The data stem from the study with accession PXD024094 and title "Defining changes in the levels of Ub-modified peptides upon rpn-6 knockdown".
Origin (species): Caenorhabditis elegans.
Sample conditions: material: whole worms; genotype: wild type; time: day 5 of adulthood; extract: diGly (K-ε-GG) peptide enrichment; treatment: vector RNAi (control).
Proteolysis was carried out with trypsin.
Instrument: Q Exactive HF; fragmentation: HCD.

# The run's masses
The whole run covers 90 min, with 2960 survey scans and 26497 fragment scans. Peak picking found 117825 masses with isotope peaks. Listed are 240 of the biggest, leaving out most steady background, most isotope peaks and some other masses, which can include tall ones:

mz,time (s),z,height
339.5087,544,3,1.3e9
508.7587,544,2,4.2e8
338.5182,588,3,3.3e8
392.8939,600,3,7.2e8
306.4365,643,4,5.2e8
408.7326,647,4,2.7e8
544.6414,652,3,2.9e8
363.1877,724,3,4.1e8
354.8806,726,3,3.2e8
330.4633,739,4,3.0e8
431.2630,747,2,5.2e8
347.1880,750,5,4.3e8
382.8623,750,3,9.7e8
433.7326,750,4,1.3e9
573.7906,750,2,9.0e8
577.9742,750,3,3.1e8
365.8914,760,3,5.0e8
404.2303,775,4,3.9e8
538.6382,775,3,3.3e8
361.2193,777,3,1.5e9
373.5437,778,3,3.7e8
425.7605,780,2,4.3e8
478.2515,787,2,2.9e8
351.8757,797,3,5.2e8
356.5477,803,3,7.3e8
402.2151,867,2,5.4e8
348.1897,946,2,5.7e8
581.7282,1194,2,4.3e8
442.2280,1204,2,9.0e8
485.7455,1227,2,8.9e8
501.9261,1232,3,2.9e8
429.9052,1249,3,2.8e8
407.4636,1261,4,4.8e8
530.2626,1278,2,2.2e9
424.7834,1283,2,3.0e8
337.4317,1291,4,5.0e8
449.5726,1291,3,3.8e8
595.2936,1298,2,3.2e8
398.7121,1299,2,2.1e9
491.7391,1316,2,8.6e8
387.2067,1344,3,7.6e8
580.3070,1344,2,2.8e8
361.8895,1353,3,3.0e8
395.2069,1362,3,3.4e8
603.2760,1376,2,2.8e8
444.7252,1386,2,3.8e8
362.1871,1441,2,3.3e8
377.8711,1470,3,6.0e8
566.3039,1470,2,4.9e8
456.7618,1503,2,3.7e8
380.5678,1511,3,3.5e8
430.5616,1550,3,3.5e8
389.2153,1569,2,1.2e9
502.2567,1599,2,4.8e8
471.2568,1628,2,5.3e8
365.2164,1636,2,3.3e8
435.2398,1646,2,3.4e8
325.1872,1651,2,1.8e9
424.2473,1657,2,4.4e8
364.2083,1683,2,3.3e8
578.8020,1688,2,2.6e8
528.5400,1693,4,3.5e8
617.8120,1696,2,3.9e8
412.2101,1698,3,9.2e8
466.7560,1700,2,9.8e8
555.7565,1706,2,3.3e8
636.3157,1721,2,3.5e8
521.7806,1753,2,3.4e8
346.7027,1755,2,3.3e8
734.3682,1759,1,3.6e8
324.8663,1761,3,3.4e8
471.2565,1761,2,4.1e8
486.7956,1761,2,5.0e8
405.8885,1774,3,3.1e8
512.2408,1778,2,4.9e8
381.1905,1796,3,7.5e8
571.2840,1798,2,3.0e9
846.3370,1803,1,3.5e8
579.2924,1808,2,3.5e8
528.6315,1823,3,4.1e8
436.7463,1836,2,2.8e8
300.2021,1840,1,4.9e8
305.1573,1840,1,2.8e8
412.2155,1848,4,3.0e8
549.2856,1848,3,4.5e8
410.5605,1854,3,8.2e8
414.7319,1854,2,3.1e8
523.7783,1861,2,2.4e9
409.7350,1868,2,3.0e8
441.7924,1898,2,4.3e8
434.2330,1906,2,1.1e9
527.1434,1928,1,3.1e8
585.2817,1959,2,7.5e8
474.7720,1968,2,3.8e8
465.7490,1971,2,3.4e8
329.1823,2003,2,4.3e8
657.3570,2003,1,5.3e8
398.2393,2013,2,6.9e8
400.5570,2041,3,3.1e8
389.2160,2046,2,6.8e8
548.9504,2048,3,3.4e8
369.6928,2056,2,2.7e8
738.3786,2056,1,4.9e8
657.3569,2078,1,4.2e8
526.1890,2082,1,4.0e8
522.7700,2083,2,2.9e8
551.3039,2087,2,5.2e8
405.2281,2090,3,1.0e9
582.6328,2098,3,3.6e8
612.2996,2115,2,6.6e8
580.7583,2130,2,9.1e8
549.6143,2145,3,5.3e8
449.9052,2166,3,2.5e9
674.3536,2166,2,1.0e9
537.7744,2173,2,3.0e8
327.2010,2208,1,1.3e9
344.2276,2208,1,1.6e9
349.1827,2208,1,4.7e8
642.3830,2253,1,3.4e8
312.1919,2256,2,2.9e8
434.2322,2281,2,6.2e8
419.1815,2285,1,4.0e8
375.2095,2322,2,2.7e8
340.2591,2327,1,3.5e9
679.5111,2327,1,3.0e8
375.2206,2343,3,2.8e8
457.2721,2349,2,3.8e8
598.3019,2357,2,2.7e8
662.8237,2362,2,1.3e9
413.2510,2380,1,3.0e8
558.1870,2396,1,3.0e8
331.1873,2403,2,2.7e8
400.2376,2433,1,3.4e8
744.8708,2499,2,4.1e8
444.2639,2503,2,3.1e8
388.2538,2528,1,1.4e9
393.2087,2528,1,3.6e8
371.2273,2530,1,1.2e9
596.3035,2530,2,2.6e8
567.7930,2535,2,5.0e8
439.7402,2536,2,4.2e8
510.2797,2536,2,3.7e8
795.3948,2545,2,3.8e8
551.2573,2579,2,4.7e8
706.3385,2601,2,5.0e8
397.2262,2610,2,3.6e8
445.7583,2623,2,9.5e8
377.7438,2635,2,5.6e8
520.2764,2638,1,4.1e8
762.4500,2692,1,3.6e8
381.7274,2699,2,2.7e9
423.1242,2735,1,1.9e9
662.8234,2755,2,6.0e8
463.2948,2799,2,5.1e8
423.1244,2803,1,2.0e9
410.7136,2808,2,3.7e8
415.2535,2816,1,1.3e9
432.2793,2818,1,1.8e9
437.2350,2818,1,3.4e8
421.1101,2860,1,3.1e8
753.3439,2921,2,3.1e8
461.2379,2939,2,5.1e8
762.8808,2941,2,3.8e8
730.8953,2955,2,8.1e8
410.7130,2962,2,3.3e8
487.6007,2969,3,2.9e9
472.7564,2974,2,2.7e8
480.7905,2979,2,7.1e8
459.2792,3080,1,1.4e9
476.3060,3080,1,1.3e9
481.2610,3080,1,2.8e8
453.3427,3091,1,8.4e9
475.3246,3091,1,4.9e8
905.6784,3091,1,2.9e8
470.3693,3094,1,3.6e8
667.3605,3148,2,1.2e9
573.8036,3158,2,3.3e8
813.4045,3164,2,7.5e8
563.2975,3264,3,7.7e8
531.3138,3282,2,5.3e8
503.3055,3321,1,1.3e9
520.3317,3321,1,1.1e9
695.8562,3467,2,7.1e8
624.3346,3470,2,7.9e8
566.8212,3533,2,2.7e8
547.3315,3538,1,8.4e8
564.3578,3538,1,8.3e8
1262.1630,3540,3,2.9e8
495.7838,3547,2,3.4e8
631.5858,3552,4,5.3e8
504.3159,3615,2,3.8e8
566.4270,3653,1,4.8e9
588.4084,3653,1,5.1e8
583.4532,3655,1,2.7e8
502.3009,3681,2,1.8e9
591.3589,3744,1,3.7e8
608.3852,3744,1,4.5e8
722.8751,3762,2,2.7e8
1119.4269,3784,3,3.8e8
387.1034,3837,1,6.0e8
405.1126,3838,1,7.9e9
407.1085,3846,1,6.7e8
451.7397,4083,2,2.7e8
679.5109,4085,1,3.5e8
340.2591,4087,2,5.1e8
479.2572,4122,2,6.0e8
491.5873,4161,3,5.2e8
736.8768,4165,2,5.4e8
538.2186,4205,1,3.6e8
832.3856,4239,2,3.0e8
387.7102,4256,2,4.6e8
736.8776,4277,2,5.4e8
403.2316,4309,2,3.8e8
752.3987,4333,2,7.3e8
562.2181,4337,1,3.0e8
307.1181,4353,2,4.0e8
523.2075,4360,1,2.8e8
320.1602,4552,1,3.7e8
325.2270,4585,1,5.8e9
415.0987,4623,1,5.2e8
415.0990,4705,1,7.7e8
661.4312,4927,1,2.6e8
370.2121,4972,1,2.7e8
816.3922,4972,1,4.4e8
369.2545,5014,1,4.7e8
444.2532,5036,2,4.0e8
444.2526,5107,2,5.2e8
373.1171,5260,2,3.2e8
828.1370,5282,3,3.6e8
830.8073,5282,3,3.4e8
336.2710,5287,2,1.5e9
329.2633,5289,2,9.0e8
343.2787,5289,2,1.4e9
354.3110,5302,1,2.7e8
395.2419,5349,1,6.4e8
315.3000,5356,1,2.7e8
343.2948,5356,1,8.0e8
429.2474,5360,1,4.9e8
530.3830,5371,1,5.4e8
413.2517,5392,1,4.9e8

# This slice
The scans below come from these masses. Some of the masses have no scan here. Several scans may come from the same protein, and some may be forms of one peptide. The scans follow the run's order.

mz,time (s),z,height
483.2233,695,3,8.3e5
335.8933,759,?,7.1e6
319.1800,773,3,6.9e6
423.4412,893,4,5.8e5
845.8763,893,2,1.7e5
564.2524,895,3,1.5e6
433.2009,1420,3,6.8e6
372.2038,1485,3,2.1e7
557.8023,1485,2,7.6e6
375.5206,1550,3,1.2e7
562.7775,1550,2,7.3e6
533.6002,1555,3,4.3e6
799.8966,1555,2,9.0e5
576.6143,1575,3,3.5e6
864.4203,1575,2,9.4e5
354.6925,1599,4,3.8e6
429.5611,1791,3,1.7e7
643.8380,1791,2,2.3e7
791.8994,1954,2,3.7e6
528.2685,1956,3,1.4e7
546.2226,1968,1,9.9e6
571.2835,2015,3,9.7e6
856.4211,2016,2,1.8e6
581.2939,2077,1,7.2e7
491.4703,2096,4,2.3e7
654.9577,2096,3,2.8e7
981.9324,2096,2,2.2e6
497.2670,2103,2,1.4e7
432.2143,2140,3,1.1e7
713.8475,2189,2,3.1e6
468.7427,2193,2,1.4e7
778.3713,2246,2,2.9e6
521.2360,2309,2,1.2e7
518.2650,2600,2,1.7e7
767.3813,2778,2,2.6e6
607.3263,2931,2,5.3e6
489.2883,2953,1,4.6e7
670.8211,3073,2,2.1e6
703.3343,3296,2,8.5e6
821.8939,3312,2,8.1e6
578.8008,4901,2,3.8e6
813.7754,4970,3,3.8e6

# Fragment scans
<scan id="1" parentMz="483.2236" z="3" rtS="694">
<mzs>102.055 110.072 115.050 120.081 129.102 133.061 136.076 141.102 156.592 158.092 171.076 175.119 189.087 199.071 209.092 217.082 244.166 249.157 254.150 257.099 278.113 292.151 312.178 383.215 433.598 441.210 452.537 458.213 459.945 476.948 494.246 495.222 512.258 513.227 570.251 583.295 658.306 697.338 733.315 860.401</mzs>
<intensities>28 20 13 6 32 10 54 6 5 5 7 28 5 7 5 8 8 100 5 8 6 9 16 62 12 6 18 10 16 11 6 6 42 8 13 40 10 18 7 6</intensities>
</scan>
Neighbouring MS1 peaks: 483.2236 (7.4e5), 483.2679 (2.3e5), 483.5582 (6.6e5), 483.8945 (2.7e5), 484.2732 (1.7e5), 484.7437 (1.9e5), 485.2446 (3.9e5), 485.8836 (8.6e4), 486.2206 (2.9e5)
Peak assignments:
a1	102.06
imm(H)	110.07
imm(Y)	136.08
y2^2	156.59
y1-NH3	158.09
y1	175.12
a2	189.09
b2-H2O	199.07
b2	217.08
internal-YN	278.11
y5^2	292.15
y2	312.18
y3	383.22
b3-H2O	441.21
y4-H2O	494.25
y8^2	495.22
y4	512.26
b4-H2O	570.25
y5	583.30
y6	697.34
b5-H2O	733.32
y7	860.40
Candidates, best first:
1) ESK(+114.04)EYNAEAHR 99%

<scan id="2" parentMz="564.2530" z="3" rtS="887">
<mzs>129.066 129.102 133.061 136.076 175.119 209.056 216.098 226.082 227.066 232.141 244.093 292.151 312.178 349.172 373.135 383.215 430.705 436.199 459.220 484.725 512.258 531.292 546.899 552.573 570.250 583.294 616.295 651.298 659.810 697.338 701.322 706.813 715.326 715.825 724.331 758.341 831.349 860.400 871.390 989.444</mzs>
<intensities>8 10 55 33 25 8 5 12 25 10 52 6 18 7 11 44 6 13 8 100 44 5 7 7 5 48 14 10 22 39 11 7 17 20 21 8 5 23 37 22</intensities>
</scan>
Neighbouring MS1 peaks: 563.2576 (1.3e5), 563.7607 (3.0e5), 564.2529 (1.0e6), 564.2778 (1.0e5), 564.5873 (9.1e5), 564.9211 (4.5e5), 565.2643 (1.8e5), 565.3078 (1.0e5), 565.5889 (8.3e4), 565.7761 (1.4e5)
Against scan 1, this peptide measures about 243.09 Da heavier. Recurring here: scan 1's y1, y2, y3, y4, y5, y5^2, y6 and y7.
Peak assignments:
imm(Y)	136.08
y1	175.12
a2	216.10
b2-H2O	226.08
b2-NH3	227.07
b2	244.09
y5^2	292.15
y2	312.18
y6^2	349.17
b3	373.14
y3	383.22
y7^2	430.71
internal-ESK(+114.04)	459.22
y4	512.26
y5	583.29
y9^2	616.30
y10-NH3^2	651.30
y10^2	659.81
y6	697.34
y11-H2O^2	715.33
y11-NH3^2	715.83
y11^2	724.33
b6	831.35
y7	860.40
y8	989.44
Candidates, best first:
1) DQESK(+114.04)EYNAEAHR 99%

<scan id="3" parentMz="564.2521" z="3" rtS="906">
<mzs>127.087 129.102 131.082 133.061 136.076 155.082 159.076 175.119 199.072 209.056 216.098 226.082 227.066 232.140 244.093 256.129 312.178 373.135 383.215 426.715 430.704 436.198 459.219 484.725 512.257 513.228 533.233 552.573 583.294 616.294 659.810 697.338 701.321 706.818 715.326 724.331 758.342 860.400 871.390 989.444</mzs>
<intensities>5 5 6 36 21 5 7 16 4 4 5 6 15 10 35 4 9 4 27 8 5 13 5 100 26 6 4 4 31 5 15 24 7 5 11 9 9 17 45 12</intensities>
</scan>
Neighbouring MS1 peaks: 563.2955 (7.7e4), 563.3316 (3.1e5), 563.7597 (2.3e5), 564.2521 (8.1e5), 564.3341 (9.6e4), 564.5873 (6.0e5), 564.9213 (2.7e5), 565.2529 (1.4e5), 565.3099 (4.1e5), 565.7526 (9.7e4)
Same precursor as scan 2 and at about the same time. Shared peaks include scan 2's y5, y6, y7, y7^2, y8, y9^2, y10^2 and y11^2.
Peak assignments:
imm(Y)	136.08
y1	175.12
a2	216.10
b2-H2O	226.08
b2-NH3	227.07
b2	244.09
y2	312.18
b3	373.14
y3	383.22
y7^2	430.70
internal-ESK(+114.04)	459.22
y4	512.26
y5	583.29
y9^2	616.29
y10^2	659.81
y6	697.34
y11-H2O^2	715.33
y11^2	724.33
y7	860.40
y8	989.44
Candidates, best first:
1) DQESK(+114.04)EYNAEAHR 99%

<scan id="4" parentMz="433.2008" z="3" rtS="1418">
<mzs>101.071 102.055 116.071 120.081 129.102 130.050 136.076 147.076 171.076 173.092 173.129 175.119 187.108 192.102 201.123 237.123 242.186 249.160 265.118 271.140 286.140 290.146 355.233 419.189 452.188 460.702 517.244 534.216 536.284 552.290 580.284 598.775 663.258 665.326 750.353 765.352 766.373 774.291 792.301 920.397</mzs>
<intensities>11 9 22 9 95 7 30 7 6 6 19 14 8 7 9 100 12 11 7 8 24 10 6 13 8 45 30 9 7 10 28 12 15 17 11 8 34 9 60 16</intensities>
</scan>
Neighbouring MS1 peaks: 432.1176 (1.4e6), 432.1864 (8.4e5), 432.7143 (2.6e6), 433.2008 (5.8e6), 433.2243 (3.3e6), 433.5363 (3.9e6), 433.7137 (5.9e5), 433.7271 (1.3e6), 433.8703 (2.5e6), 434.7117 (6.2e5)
Peak assignments:
imm(E)	102.06
imm(Y)	136.08
y1	175.12
a2	237.12
internal-LK	242.19
b2	265.12
y2	290.15
y3	419.19
y7-NH3^2	452.19
y7^2	460.70
y8^2	517.24
y4	534.22
y9^2	598.78
y5	663.26
y6-H2O	774.29
y6	792.30
y7	920.40
Candidates, best first:
1) TYLKEEDEDR 99%

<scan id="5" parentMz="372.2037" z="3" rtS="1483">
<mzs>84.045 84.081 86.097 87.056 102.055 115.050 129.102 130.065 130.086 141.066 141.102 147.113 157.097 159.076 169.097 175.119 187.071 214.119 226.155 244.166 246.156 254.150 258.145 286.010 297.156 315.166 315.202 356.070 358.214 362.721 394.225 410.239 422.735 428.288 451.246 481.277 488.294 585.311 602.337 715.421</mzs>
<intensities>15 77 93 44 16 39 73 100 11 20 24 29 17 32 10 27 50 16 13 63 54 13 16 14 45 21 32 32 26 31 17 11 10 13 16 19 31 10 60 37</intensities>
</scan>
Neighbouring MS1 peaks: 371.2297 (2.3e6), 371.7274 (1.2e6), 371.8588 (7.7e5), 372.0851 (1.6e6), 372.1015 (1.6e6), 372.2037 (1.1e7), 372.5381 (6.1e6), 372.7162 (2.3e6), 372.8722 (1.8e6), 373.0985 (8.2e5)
Peak assignments:
imm(E-H2O)	84.05
imm(L/I)	86.10
a2	87.06
imm(E)	102.06
b2	115.05
y1	175.12
b3	214.12
y2	246.16
y5^2	358.21
y6^2	422.74
y7^2	451.25
y3	488.29
y4-NH3	585.31
y4	602.34
y5	715.42
Candidates, best first:
1) GGVGELNK(+114.04)AR 99%

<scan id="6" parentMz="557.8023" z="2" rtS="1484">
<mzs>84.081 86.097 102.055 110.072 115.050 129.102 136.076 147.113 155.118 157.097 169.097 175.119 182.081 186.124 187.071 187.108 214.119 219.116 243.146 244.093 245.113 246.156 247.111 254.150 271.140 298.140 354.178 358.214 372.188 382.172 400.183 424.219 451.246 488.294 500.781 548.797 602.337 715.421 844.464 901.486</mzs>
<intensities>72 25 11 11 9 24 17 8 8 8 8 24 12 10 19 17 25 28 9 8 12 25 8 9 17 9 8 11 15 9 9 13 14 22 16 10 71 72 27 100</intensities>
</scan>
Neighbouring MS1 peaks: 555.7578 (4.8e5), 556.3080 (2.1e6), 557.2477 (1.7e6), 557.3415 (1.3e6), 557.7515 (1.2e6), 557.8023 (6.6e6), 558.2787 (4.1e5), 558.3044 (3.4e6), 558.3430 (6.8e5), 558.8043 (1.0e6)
Same neutral mass as scan 5, in a different charge state and at about the same time. Recurring here: that scan's b3, y1, y2, y3, y4, y5, y5^2 and y7^2.
Peak assignments:
imm(L/I)	86.10
imm(E)	102.06
b2	115.05
internal-GV-CO	129.10
internal-GV	157.10
y1	175.12
a3	186.12
internal-GE	187.07
b3	214.12
a4	243.15
y2	246.16
b4	271.14
y5^2	358.21
a5	372.19
b5-H2O	382.17
b5	400.18
y7^2	451.25
y3	488.29
y8^2	500.78
precursor-H2O^2	548.80
y4	602.34
y5	715.42
y6	844.46
y7	901.49
Candidates, best first:
1) GGVGELNK(+114.04)AR 99%

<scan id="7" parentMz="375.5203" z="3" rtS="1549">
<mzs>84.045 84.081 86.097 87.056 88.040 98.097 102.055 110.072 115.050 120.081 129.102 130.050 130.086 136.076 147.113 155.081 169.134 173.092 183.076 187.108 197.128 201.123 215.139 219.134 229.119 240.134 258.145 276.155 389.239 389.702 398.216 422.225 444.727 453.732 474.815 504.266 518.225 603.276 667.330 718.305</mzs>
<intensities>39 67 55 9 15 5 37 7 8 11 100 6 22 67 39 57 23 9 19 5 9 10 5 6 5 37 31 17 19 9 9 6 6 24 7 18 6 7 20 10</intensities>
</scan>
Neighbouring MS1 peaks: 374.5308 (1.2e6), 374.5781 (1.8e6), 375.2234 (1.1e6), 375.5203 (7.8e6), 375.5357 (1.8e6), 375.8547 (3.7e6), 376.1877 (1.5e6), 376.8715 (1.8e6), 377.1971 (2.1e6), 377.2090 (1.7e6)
Peak assignments:
imm(E-H2O)	84.05
imm(K-NH3)	84.08
imm(L/I)	86.10
imm(D)	88.04
a1	102.06
y1-H2O	129.10
y1-NH3	130.09
imm(Y)	136.08
y1	147.11
a2	173.09
b2-H2O	183.08
internal-DL-CO	201.12
internal-DL	229.12
y2-H2O	258.15
y2	276.16
y3	389.24
y6-NH3^2	389.70
y6^2	398.22
y7-H2O^2	453.73
y4	504.27
b5-H2O	603.28
y5	667.33
b6-H2O	718.31
Candidates, best first:
1) EAEKYDLEK 99%

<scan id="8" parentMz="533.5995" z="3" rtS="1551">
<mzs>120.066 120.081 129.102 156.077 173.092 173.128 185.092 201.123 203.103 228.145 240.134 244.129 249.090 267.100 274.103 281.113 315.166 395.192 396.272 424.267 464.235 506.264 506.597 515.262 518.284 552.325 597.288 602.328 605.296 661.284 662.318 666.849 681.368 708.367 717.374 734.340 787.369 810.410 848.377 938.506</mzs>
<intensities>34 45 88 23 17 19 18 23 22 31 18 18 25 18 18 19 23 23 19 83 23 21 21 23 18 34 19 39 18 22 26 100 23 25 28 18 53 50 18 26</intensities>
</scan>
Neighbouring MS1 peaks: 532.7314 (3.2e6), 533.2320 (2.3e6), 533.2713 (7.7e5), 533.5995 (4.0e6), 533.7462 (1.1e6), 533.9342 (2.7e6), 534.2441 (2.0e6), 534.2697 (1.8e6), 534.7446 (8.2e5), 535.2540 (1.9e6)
Peak assignments:
y1	120.07
y2-CH4SO	203.10
b2	228.15
y2-H2O	249.09
y2	267.10
y7^2	395.19
a4	396.27
b4	424.27
b9^2	518.28
b5	552.33
y6-CH4SO	597.29
b11^2	602.33
y6	661.28
b12^2	666.85
b6	681.37
b7	810.41
b8	938.51
Candidates, best first:
1) RAPVQEEKPPAEM(+15.99)T 99%

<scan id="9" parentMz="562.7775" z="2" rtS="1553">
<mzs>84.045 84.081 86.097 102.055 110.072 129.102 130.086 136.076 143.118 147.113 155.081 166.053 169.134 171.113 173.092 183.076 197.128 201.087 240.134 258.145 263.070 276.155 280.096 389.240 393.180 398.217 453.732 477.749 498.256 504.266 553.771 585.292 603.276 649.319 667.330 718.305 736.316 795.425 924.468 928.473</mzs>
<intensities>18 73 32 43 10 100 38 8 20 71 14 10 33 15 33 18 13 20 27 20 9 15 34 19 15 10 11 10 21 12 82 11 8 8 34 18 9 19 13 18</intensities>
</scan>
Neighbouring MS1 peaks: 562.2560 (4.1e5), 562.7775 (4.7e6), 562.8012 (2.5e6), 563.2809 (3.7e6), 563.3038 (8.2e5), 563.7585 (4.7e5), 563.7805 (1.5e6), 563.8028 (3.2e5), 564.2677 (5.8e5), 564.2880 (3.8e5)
Same neutral mass as scan 7, in a different charge state and at about the same time. The peaks in common include scan 7's y1, y2, y3, y4, y5 and y6^2.
Peak assignments:
imm(E-H2O)	84.05
imm(K-NH3)	84.08
imm(L/I)	86.10
a1	102.06
y1-H2O	129.10
y1-NH3	130.09
imm(Y)	136.08
y1	147.11
a2	173.09
b2-H2O	183.08
b2	201.09
y2-H2O	258.15
y2	276.16
y3	389.24
y6^2	398.22
y7-H2O^2	453.73
y8^2	498.26
y4	504.27
precursor-H2O^2	553.77
b5-H2O	603.28
y5-H2O	649.32
y5	667.33
b6-H2O	718.31
b6	736.32
y6	795.43
y7	924.47
Candidates, best first:
1) EAEKYDLEK 99%

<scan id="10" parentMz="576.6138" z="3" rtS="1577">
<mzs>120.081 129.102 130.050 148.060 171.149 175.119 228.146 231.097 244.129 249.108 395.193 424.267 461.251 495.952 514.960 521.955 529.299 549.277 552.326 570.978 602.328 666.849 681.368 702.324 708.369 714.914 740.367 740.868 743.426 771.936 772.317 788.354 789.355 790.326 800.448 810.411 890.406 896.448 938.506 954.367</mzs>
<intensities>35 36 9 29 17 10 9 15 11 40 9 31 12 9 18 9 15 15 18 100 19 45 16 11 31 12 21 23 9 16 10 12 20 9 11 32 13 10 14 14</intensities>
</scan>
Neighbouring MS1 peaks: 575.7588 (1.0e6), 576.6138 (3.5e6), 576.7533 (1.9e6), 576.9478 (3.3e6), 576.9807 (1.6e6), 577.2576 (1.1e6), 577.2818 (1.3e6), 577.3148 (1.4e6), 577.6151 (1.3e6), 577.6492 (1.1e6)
Compared with scan 8, this peptide measures about 129.04 Da heavier. Recurring here: scan 8's b2, b4, b5, b6, b7, b8, b11^2 and b12^2. Shifted by that mass: that scan's y1 to 249.11 (y2 here), y6 to 790.33 (y7 here).
Peak assignments:
y1-H2O	130.05
y1	148.06
b2	228.15
y2-H2O	231.10
y2	249.11
internal-PPAE	395.19
b4	424.27
b5	552.33
b11^2	602.33
b12^2	666.85
b6	681.37
y12^2	702.32
b13^2	740.37
b13^2 13C	740.87
y7-H2O	772.32
y7	790.33
b7	810.41
b8	938.51
Candidates, best first:
1) RAPVQEEKPPAEM(+15.99)TE 99%

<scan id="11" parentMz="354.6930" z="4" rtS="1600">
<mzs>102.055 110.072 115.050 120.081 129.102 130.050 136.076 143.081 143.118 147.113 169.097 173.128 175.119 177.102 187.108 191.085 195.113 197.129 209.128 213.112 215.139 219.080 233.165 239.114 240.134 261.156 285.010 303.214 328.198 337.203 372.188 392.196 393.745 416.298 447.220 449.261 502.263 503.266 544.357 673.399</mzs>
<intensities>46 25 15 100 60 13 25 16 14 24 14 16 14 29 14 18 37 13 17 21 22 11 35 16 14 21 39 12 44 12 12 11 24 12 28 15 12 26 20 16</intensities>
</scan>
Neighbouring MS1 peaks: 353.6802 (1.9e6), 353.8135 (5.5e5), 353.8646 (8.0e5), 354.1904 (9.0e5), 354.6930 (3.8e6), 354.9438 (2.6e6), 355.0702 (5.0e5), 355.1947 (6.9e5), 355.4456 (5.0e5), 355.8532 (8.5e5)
Peak assignments:
imm(E)	102.06
y1-H2O	129.10
y1	147.11
b2-H2O	240.13
y2	303.21
y5-H2O^2	328.20
y5^2	337.20
b3	372.19
y6^2	393.75
y3	416.30
y7-H2O^2	449.26
y4	544.36
y5	673.40
Candidates, best first:
1) KENEELEQIRK 45%
2) KQN(+0.98)EELEQIRK 40%
3) none of these 15%

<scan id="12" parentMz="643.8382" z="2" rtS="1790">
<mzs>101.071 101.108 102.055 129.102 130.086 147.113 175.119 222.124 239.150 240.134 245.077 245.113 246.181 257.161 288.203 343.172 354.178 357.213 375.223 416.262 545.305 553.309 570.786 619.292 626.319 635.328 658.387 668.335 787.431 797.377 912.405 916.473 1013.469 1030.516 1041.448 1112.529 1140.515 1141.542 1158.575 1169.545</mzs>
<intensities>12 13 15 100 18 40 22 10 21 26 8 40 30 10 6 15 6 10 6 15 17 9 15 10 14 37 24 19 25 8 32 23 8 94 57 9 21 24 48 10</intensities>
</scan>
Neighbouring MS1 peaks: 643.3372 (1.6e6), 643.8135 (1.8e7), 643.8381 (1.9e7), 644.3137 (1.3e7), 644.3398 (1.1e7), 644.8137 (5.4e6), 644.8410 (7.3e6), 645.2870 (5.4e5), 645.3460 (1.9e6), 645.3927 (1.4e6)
Peak assignments:
imm(Q)	101.07
a1	101.11
imm(E)	102.06
y1	175.12
b2-H2O	239.15
b2-NH3	240.13
b2	257.16
y2	288.20
b3-NH3	354.18
y3	416.26
y4	545.31
y9-H2O^2	570.79
precursor-NH3^2	635.33
y5	658.39
y6	787.43
y7	916.47
y8	1030.52
y9-NH3	1141.54
y9	1158.58
Candidates, best first:
1) KQNEELEQIR 99%

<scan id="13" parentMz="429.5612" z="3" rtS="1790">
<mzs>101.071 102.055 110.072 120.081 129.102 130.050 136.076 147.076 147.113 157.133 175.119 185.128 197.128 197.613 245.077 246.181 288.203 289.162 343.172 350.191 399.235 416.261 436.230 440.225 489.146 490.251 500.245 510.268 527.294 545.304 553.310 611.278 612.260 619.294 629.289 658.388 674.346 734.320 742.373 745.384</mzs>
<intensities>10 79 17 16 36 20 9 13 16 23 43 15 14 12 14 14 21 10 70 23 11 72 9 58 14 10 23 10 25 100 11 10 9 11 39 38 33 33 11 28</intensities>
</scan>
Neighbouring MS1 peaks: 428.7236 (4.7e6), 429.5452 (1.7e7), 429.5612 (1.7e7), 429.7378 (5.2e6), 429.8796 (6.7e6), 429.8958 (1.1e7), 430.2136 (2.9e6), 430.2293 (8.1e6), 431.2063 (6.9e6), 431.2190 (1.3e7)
Same neutral mass as scan 12, in a different charge state and at about the same time. Recurring here: that scan's y1, y2, y3, y4 and y5.
Peak assignments:
imm(Q)	101.07
imm(E)	102.06
b2-H2O^2	120.08
y1	175.12
y2	288.20
y3-NH3	399.24
y3	416.26
b4	500.25
y4-H2O	527.29
y4	545.30
b5-H2O	611.28
b5-NH3	612.26
b5	629.29
y5	658.39
b6	742.37
Candidates, best first:
1) KQNEELEQIR 99%

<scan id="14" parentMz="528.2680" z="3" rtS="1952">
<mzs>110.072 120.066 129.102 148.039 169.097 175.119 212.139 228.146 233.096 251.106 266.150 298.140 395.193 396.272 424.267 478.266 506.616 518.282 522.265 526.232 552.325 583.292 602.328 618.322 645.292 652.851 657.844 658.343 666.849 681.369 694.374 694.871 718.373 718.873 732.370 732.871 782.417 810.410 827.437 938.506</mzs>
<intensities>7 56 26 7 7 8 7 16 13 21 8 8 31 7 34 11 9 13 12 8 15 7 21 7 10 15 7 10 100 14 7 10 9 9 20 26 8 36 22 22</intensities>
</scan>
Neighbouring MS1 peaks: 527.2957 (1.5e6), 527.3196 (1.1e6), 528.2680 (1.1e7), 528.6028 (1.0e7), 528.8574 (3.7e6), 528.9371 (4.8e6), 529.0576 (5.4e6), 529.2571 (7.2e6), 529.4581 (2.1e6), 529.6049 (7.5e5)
Against scan 8, this peptide measures about 15.99 Da lighter. Recurring here: that scan's b5, b6, b7, b8, b9^2, b11^2, b12^2 and y1. Moved by the same mass: scan 8's y2 to 251.11, y6 to 645.29.
Peak assignments:
y1	120.07
internal-AP	169.10
b2	228.15
y2-H2O	233.10
y2	251.11
internal-PPA	266.15
internal-PAE	298.14
internal-PPAE	395.19
a4	396.27
b4	424.27
b9^2	518.28
precursor-H2O^3	522.27
internal-PPAEM	526.23
b5	552.33
b11^2	602.33
y6	645.29
b12-H2O^2	657.84
b12-H2O^2 13C	658.34
b12^2	666.85
b6	681.37
b13^2	732.37
b13^2 13C	732.87
a7	782.42
b7	810.41
b8	938.51
Candidates, best first:
1) RAPVQEEKPPAEMT 99%

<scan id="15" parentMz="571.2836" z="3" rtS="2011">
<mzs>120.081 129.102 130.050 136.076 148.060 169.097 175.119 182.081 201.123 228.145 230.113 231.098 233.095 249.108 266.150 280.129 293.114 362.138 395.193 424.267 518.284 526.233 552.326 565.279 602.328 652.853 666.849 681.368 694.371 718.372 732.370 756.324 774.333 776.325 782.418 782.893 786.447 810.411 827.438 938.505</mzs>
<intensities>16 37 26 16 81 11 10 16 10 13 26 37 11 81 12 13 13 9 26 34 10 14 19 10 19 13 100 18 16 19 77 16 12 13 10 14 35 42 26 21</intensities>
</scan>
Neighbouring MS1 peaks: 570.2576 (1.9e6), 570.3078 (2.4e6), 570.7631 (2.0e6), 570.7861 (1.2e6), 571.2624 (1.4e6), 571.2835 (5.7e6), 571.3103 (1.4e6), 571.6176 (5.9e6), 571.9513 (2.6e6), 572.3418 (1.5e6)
Relative to scan 10, this peptide measures about 15.99 Da lighter. The peaks in common include that scan's b5, b6, b7, b8, b11^2, b12^2, y1 and y2. Moved by the same mass, divided by the ion's charge: that scan's b13^2 to 732.37, y7 to 774.33.
Peak assignments:
y1-H2O	130.05
y1	148.06
internal-AP	169.10
b2	228.15
y2-H2O	231.10
internal-MT	233.10
y2	249.11
internal-PPA	266.15
y3-H2O	362.14
internal-PPAE	395.19
b4	424.27
b9^2	518.28
internal-PPAEM	526.23
b5	552.33
precursor-H2O^3	565.28
b11^2	602.33
b12^2	666.85
b6	681.37
b13^2	732.37
y7-H2O	756.32
y7	774.33
a7	782.42
b14^2	782.89
b7	810.41
b8	938.51
Candidates, best first:
1) RAPVQEEKPPAEMTE 99%

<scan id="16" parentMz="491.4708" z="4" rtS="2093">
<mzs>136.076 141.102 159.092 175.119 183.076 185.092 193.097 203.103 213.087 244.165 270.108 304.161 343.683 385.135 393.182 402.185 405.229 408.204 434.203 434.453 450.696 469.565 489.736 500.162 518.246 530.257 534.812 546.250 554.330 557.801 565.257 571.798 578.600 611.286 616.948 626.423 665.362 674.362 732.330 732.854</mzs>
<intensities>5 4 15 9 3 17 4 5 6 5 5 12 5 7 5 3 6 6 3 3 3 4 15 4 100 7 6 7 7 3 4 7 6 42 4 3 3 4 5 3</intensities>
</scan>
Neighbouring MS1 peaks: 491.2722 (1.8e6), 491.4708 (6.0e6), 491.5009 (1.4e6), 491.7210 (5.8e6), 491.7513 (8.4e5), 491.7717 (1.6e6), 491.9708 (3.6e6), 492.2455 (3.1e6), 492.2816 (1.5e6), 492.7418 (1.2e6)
Peak assignments:
imm(Y)	136.08
imm(W)	159.09
y1	175.12
a2	185.09
b2	213.09
b3	270.11
y2	304.16
y5^2	343.68
b4	385.14
y6^2	408.20
y7^2	489.74
b5	500.16
y8^2	518.25
y4	530.26
y12^3	565.26
y9^2	611.29
Candidates, best first:
1) DPGDDK(+114.04)WGYERPEER 99%

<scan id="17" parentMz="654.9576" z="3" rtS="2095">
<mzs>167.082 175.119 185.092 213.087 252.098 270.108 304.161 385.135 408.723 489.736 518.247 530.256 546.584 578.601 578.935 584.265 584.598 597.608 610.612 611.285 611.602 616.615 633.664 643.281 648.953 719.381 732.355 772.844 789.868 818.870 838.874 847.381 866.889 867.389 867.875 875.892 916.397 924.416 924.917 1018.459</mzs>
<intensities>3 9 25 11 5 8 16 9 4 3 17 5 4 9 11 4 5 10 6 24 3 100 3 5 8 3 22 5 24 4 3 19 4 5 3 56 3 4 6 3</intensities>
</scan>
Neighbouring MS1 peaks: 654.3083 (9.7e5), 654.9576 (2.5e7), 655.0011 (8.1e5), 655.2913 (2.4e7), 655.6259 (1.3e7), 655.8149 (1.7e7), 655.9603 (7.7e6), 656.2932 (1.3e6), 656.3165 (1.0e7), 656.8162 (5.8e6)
Same neutral mass as scan 16, in a different charge state and at about the same time. Recurring here: that scan's b3, b4, y1, y2, y4, y7^2, y8^2 and y9^2.
Peak assignments:
y1	175.12
a2	185.09
b2	213.09
b3-H2O	252.10
b3	270.11
y2	304.16
b4	385.14
y7^2	489.74
y8^2	518.25
y4	530.26
y13^3	584.27
y13^3 13C	584.60
y9^2	611.29
y14^3	616.62
precursor-H2O^3	648.95
y10^2	732.36
y11^2	789.87
y12-NH3^2	838.87
y12^2	847.38
y13-H2O^2	866.89
y13-H2O^2 13C	867.39
y13^2	875.89
y14^2	924.42
y14^2 13C	924.92
y8-NH3	1018.46
Candidates, best first:
1) DPGDDK(+114.04)WGYERPEER 99%

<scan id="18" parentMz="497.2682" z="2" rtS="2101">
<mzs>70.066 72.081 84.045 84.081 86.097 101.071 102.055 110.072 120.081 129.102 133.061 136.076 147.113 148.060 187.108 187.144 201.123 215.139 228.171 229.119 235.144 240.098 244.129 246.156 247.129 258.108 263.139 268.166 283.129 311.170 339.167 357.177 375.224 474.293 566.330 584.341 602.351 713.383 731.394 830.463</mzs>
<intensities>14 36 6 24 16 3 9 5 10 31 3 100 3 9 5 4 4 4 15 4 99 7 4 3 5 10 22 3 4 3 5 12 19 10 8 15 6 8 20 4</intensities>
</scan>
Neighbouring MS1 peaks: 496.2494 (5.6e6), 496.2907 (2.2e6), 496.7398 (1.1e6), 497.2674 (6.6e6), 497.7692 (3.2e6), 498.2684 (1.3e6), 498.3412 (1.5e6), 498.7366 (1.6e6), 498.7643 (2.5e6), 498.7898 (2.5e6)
Peak assignments:
imm(V)	72.08
imm(E-H2O)	84.05
imm(K-NH3)	84.08
imm(Q)	101.07
imm(E)	102.06
imm(Y)	136.08
y1	148.06
internal-VK	228.17
y2-H2O	229.12
a2	235.14
internal-EQ-H2O	240.10
y2	247.13
internal-EQ	258.11
b2	263.14
internal-VEQ-H2O	339.17
internal-VEQ	357.18
y3	375.22
y4	474.29
y5-H2O	584.34
y5	602.35
y6-H2O	713.38
y6	731.39
y7	830.46
Candidates, best first:
1) YVEQVKVE 99%

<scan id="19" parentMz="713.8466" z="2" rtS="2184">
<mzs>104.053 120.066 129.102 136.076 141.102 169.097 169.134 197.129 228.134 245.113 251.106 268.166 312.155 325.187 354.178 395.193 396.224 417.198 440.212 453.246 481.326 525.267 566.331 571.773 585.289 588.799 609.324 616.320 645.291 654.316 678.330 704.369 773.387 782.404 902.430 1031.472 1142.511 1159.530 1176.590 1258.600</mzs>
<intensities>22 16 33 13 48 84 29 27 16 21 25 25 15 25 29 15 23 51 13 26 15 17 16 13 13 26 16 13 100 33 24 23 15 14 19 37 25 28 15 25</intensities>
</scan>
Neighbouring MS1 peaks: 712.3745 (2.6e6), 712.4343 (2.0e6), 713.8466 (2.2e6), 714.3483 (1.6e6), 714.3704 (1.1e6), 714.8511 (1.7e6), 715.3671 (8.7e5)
Against scan 14, the neutral mass is about 156.10 Da lighter. Recurring here: scan 14's y1, y2 and y6. Moved by the same mass, divided by the ion's charge: scan 14's b4 to 268.17 (b3 here), b5 to 396.22 (b4 here), b6 to 525.27 (b5 here), b8 to 782.40 (b7 here), b12^2 to 588.80 (b11^2 here).
Peak assignments:
imm(M)	104.05
y1	120.07
a2	141.10
b2	169.10
internal-PV-CO	169.13
internal-PV	197.13
internal-VQ	228.13
y2	251.11
b3	268.17
internal-PVQ	325.19
internal-PPAE	395.19
b4	396.22
b5	525.27
b11^2	588.80
y6	645.29
y12^2	678.33
y7	773.39
b7	782.40
y8	902.43
y9	1031.47
y10-NH3	1142.51
y10	1159.53
b11	1176.59
y11	1258.60
Candidates, best first:
1) APVQEEKPPAEMT 99%

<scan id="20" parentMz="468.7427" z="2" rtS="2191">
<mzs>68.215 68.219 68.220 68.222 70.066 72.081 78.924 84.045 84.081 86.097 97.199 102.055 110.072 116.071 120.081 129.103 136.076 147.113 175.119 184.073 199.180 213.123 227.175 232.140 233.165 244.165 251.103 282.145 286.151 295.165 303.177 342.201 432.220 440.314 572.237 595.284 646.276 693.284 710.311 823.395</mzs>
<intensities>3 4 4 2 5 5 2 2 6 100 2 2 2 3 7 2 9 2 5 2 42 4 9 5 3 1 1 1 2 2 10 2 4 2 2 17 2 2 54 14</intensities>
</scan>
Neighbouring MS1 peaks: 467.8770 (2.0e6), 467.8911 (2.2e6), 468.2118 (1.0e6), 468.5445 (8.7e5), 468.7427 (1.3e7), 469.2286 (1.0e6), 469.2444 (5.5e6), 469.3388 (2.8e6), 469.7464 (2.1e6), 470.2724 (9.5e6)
Peak assignments:
imm(E-H2O)	84.05
imm(L/I)	86.10
imm(E)	102.06
imm(Y)	136.08
y1	175.12
a2	199.18
b2	227.18
y2-NH3	286.15
y2	303.18
b3	342.20
y3	432.22
y4	595.28
y5-NH3	693.28
y5	710.31
y6	823.40
Candidates, best first:
1) LLDYEQR 99%

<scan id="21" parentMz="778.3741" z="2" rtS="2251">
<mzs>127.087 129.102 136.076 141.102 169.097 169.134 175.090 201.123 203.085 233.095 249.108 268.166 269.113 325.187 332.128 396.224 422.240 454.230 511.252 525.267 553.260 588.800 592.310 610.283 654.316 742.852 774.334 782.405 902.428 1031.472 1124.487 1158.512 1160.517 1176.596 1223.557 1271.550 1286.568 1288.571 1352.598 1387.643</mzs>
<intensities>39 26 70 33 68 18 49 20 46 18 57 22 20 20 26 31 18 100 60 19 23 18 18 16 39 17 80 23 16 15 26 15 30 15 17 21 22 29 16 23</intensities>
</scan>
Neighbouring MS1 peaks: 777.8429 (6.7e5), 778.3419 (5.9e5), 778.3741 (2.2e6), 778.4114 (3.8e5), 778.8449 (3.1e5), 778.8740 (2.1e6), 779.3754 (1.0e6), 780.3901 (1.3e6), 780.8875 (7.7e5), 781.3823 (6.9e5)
Compared with scan 19, the neutral mass is about 129.06 Da heavier. The peaks in common include that scan's b2, b3, b4, b5, b7, b11 and b11^2. Moved by the same mass: that scan's y6 to 774.33 (y7 here), y7 to 902.43 (y8 here), y8 to 1031.47 (y9 here), y9 to 1160.52 (y10 here), y10 to 1288.57 (y11 here).
Peak assignments:
a2	141.10
b2	169.10
internal-MT	233.10
y2	249.11
b3	268.17
internal-PVQ	325.19
internal-AEM	332.13
b4	396.22
internal-PVQE	454.23
b5	525.27
b11^2	588.80
b6	654.32
y13^2	742.85
y7	774.33
b7	782.41
y8	902.43
y9	1031.47
y10	1160.52
b11	1176.60
y11-NH3	1271.55
y11	1288.57
y12	1387.64
Candidates, best first:
1) APVQEEKPPAEMTE 90%

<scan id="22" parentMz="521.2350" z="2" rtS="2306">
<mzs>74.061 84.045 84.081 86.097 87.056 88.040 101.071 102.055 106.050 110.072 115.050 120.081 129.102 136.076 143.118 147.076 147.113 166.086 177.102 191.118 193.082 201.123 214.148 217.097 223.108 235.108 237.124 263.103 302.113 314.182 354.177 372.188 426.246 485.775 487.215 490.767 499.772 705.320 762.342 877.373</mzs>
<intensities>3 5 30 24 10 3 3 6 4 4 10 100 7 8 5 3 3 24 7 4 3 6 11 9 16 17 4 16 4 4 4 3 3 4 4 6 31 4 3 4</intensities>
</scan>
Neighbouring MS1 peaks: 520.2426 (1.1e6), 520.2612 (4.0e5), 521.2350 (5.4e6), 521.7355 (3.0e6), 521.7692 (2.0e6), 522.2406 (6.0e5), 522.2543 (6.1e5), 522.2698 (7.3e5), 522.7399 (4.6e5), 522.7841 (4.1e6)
Peak assignments:
imm(E-H2O)	84.05
imm(N)	87.06
imm(D)	88.04
imm(E)	102.06
imm(F)	120.08
y1	166.09
y2	223.11
a2	235.11
b2	263.10
internal-K(+114.04)A	314.18
internal-EK(+114.04)-H2O	354.18
internal-EK(+114.04)	372.19
internal-DEK(+114.04)	487.22
b5	705.32
y6-NH3	762.34
y7-NH3	877.37
Candidates, best first:
1) FDEK(+114.04)ANGF 98%

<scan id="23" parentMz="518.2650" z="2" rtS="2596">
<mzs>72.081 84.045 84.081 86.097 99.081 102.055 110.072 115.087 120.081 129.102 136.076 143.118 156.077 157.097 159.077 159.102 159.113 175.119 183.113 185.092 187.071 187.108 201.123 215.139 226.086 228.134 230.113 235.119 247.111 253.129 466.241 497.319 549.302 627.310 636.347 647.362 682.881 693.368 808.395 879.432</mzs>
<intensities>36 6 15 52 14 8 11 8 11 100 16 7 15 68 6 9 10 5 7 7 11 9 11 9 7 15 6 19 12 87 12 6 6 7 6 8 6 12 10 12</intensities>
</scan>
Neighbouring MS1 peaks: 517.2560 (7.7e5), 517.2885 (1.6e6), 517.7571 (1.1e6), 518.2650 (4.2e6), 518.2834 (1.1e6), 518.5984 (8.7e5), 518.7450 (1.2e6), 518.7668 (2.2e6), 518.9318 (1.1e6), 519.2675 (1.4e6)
Peak assignments:
imm(V)	72.08
imm(L/I)	86.10
imm(H)	110.07
a2	129.10
y1	156.08
b2	157.10
internal-AD-CO	159.08
internal-AD	187.07
b3	228.13
y2-H2O	235.12
y2	253.13
y4	466.24
y6	636.35
y7	693.37
y8	808.40
y9	879.43
Candidates, best first:
1) GVADGGINVPH 99%

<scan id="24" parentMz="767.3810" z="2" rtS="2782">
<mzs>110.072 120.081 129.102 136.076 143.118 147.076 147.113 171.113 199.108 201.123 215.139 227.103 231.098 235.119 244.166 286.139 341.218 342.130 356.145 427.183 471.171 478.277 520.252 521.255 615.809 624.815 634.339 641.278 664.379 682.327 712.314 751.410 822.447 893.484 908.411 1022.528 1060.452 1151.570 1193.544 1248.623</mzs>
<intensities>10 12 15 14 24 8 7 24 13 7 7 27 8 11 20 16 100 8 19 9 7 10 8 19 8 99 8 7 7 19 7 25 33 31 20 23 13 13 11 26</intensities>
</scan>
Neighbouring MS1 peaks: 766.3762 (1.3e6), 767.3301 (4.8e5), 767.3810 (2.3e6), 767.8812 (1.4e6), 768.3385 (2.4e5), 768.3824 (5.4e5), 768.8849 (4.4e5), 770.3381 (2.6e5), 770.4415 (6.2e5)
Peak assignments:
imm(H)	110.07
y1-H2O	129.10
a2	143.12
y1	147.11
b2	171.11
internal-PE-CO	199.11
internal-PE	227.10
internal-HP	235.12
y2	244.17
b3	286.14
y3	341.22
internal-DPE	342.13
internal-PEE	356.15
internal-PEEA	427.18
internal-DPEE	471.17
y4	478.28
y12-H2O^2	615.81
y12^2	624.82
b6	641.28
y6	664.38
y13^2	682.33
b7	712.31
y7	751.41
y8	822.45
y9	893.48
y10	1022.53
y11	1151.57
b12	1193.54
y12	1248.62
Candidates, best first:
1) GLDPEEAASSVHPPK 99%

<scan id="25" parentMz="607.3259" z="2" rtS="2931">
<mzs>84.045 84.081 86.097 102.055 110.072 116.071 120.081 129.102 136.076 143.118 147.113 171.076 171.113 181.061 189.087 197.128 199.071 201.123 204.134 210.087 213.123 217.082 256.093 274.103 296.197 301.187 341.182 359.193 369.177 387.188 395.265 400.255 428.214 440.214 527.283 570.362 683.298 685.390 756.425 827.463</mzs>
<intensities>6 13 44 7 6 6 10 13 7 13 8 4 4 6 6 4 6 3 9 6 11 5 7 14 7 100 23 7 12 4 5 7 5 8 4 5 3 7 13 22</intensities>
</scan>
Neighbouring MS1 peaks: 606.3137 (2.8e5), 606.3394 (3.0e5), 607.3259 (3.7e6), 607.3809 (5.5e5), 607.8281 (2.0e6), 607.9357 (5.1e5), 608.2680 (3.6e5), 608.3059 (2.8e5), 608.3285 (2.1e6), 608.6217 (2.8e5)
Peak assignments:
imm(E-H2O)	84.05
imm(K-NH3)	84.08
imm(L/I)	86.10
a1	102.06
y1-H2O	129.10
internal-GI-CO	143.12
y1	147.11
internal-GI	171.11
a2	189.09
internal-VP	197.13
b2-H2O	199.07
y2	204.13
b2	217.08
b3-H2O	256.09
b3	274.10
y3	301.19
a4	359.19
b4-H2O	369.18
b4	387.19
y4	400.26
b5-H2O	440.21
y6	570.36
b8-H2O	683.30
y7	685.39
y8	756.43
y9	827.46
Candidates, best first:
1) ESGIAADGLVPGK 99%

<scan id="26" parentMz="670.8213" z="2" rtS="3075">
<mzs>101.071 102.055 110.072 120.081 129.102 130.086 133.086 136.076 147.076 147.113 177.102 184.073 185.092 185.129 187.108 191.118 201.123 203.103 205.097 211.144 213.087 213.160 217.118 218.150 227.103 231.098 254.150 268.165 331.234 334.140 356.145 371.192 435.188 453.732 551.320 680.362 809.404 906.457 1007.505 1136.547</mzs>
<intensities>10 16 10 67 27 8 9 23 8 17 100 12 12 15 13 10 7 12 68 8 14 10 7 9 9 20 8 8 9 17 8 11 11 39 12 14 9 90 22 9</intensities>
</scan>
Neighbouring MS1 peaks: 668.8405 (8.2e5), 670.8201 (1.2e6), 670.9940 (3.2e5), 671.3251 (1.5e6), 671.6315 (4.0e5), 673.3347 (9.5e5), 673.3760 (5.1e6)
Peak assignments:
imm(E)	102.06
imm(F)	120.08
y1-H2O	129.10
y1-NH3	130.09
imm(Y)	136.08
y1	147.11
a2	177.10
internal-LA	185.13
y2-NH3	201.12
internal-ET-CO	203.10
b2	205.10
internal-ET-H2O	213.09
y2	218.15
internal-PE	227.10
internal-ET	231.10
y3	331.23
b3	334.14
internal-PEE	356.15
b4	435.19
y8^2	453.73
y5	551.32
y6	680.36
y7	809.40
y8	906.46
y9	1007.51
y10	1136.55
Candidates, best first:
1) GFETPEEGYLAK 99%

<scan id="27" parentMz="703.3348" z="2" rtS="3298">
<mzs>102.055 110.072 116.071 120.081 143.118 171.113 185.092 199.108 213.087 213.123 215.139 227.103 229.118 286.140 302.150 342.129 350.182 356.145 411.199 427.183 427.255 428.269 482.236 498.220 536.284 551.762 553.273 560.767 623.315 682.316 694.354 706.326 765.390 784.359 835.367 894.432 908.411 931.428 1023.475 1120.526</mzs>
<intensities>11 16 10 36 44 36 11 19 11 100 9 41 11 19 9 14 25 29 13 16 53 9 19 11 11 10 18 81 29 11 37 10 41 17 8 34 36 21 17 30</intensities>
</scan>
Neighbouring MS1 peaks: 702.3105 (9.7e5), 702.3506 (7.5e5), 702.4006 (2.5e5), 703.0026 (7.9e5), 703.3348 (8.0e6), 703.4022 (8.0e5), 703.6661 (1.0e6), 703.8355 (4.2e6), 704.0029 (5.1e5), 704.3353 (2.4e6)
Relative to scan 24, this peptide measures about 128.09 Da lighter. Recurring here: scan 24's b2 and b3. Shifted by that mass: that scan's y2 to 116.07 (y1 here), y3 to 213.12 (y2 here), y4 to 350.18 (y3 here), y6 to 536.28 (y5 here), y7 to 623.32 (y6 here).
Peak assignments:
imm(E)	102.06
imm(H)	110.07
y1	116.07
a2	143.12
b2	171.11
internal-DP-CO	185.09
internal-PE-CO	199.11
internal-DP	213.09
y2	213.12
internal-PE	227.10
internal-LD	229.12
b3	286.14
internal-DPE	342.13
y3	350.18
internal-PEE	356.15
internal-SSVH	411.20
internal-PEEA	427.18
internal-PEEAA	498.22
y5	536.28
y11-H2O^2	551.76
y11^2	560.77
y6	623.32
y7	694.35
y8	765.39
y9	894.43
y10	1023.48
y11	1120.53
Candidates, best first:
1) GLDPEEAASSVHPP 99%

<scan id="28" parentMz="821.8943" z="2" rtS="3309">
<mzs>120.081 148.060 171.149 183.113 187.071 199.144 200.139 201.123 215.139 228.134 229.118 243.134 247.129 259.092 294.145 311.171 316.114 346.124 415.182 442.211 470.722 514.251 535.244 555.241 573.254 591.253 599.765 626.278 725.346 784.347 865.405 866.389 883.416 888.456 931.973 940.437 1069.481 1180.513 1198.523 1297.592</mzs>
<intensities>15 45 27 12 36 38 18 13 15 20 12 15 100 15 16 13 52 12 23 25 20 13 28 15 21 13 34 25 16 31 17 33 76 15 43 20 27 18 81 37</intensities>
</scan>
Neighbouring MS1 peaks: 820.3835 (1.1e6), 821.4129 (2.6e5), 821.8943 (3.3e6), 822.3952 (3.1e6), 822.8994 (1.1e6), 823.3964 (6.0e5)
Peak assignments:
y1	148.06
internal-VV-CO	171.15
internal-VT-H2O	183.11
internal-GE	187.07
internal-VV	199.14
a2	200.14
internal-VT	201.12
b2	228.13
y2-H2O	229.12
y2	247.13
internal-EE	259.09
b3-H2O	311.17
internal-GEE	316.11
internal-TED	346.12
internal-VGEE	415.18
b5-H2O	555.24
b5	573.25
internal-PNVGEE	626.28
b7	784.35
b8-H2O	865.41
b8-NH3	866.39
b8	883.42
b9	940.44
b10	1069.48
b11-H2O	1180.51
b11	1198.52
b12	1297.59
Candidates, best first:
1) QVTEDPNVGEEVVVE 99%

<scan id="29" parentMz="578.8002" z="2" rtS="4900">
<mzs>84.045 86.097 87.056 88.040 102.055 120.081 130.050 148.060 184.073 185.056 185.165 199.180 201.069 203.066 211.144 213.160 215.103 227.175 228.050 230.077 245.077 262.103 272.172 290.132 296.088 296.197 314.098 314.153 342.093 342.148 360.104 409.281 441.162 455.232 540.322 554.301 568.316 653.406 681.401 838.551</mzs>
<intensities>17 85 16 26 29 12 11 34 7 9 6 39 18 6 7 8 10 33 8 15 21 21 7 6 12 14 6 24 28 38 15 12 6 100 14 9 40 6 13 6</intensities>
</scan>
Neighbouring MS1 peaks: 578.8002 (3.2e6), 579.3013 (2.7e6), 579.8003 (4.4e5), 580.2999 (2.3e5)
Peak assignments:
imm(E-H2O)	84.05
imm(L/I)	86.10
imm(N)	87.06
imm(D)	88.04
imm(E)	102.06
y1-H2O	130.05
y1	148.06
internal-IV-CO	185.17
a2	199.18
internal-IV	213.16
internal-VD	215.10
b2	227.18
internal-DN	230.08
y2-NH3	245.08
y2	262.10
internal-LC(+125.05)-CO	314.15
internal-LC(+125.05)	342.15
y3-NH3	360.10
b3	455.23
a4	540.32
internal-C(+125.05)IIV	554.30
b4	568.32
a5	653.41
b5	681.40
Candidates, best first:
1) LLC(+125.05)IIVDNE 99%

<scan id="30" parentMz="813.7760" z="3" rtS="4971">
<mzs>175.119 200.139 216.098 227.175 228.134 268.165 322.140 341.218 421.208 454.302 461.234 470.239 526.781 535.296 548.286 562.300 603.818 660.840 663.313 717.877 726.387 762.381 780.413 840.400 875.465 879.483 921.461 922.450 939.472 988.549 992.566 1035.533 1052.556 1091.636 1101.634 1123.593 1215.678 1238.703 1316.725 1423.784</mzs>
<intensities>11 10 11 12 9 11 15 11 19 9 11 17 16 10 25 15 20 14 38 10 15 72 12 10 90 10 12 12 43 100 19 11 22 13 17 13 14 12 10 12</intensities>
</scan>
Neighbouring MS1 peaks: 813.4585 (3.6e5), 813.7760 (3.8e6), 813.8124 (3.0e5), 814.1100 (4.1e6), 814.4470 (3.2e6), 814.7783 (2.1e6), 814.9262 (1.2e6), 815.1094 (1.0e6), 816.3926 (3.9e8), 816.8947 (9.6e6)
Peak assignments:
y1	175.12
b8	726.39
b16^2	879.48
b11-NH3	1035.53
b11	1052.56
b12	1123.59
y9	1215.68
y10	1316.73
Candidates, best first:
1) LAAGLNADNLVATYQK(+114.04)VHSAIR 30%
2) none of these 70%

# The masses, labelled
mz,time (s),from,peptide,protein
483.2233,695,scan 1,ESK(+114.04)EYNAEAHR,rpl-5
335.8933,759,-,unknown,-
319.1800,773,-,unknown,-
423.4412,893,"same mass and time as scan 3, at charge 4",DQESK(+114.04)EYNAEAHR,rpl-5
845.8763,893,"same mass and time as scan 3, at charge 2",DQESK(+114.04)EYNAEAHR,rpl-5
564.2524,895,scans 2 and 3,DQESK(+114.04)EYNAEAHR,rpl-5
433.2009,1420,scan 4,TYLKEEDEDR,rpl-5
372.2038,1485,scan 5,GGVGELNK(+114.04)AR,vha-9
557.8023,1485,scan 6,GGVGELNK(+114.04)AR,vha-9
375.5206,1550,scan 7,EAEKYDLEK,mup-2
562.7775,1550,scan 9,EAEKYDLEK,mup-2
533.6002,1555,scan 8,RAPVQEEKPPAEM(+15.99)T,mup-2
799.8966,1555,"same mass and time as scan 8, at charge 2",RAPVQEEKPPAEM(+15.99)T,mup-2
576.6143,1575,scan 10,RAPVQEEKPPAEM(+15.99)TE,mup-2
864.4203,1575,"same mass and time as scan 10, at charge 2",RAPVQEEKPPAEM(+15.99)TE,mup-2
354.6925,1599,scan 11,KENEELEQIRK (only a guess),"tnt-2, if the peptide is right"
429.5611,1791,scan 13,KQNEELEQIR,mup-2
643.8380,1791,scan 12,KQNEELEQIR,mup-2
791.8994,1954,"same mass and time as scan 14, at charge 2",RAPVQEEKPPAEMT,mup-2
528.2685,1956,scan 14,RAPVQEEKPPAEMT,mup-2
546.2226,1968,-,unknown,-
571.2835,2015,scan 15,RAPVQEEKPPAEMTE,mup-2
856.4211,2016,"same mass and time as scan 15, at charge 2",RAPVQEEKPPAEMTE,mup-2
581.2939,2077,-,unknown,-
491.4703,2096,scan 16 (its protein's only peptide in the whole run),DPGDDK(+114.04)WGYERPEER,ubc-7 (rests on one peptide)
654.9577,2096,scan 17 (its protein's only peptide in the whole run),DPGDDK(+114.04)WGYERPEER,ubc-7 (rests on one peptide)
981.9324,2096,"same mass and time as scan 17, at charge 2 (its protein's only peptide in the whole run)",DPGDDK(+114.04)WGYERPEER,ubc-7 (rests on one peptide)
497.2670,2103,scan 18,YVEQVKVE,mup-2
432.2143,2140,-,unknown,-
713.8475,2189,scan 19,APVQEEKPPAEMT,mup-2
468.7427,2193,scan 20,LLDYEQR,mup-2
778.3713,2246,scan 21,APVQEEKPPAEMTE,mup-2
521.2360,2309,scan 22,FDEK(+114.04)ANGF,lec-3
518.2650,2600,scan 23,GVADGGINVPH,rpl-5
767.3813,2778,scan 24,GLDPEEAASSVHPPK,mup-2
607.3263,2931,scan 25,ESGIAADGLVPGK,lec-3
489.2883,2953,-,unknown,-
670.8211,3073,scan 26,GFETPEEGYLAK,dlat-1
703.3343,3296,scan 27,GLDPEEAASSVHPP,mup-2
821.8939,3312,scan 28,QVTEDPNVGEEVVVE,mup-2
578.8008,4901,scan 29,LLC(+125.05)IIVDNE,dlat-1
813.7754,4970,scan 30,LAAGLNADNLVATYQK(+114.04)VHSAIR (only a guess),"rpl-5, if the peptide is right"

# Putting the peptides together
- Scans 1, 2, 3, 4 and 23: 4 peptides of Large ribosomal subunit protein uL18 (rpl-5, P49405). These scans cover residues 164-174, 183-195 and 208-217 of its 293 residues. Scan 30 may belong here too.
- Scans 7, 8, 9, 10, 12, 13, 14, 15, 18, 19, 20, 21, 24, 27 and 28: 11 peptides of Troponin T (mup-2, Q27371). These scans cover residues 48-62, 82-88, 247-255, 283-297, 345-354, 362-369 and 391-405 of its 405 residues.
- Scans 22 and 25: 2 peptides of 32 kDa beta-galactoside-binding lectin lec-3 (lec-3, Q09581). These scans cover residues 151-163 and 197-204 of its 297 residues.
- Scans 26 and 29: 2 peptides of Dihydrolipoyllysine-residue acetyltransferase component of pyruvate dehydrogenase complex, mitochondrial (dlat-1, Q19749). These scans cover residues 122-133 and 148-156 of its 507 residues.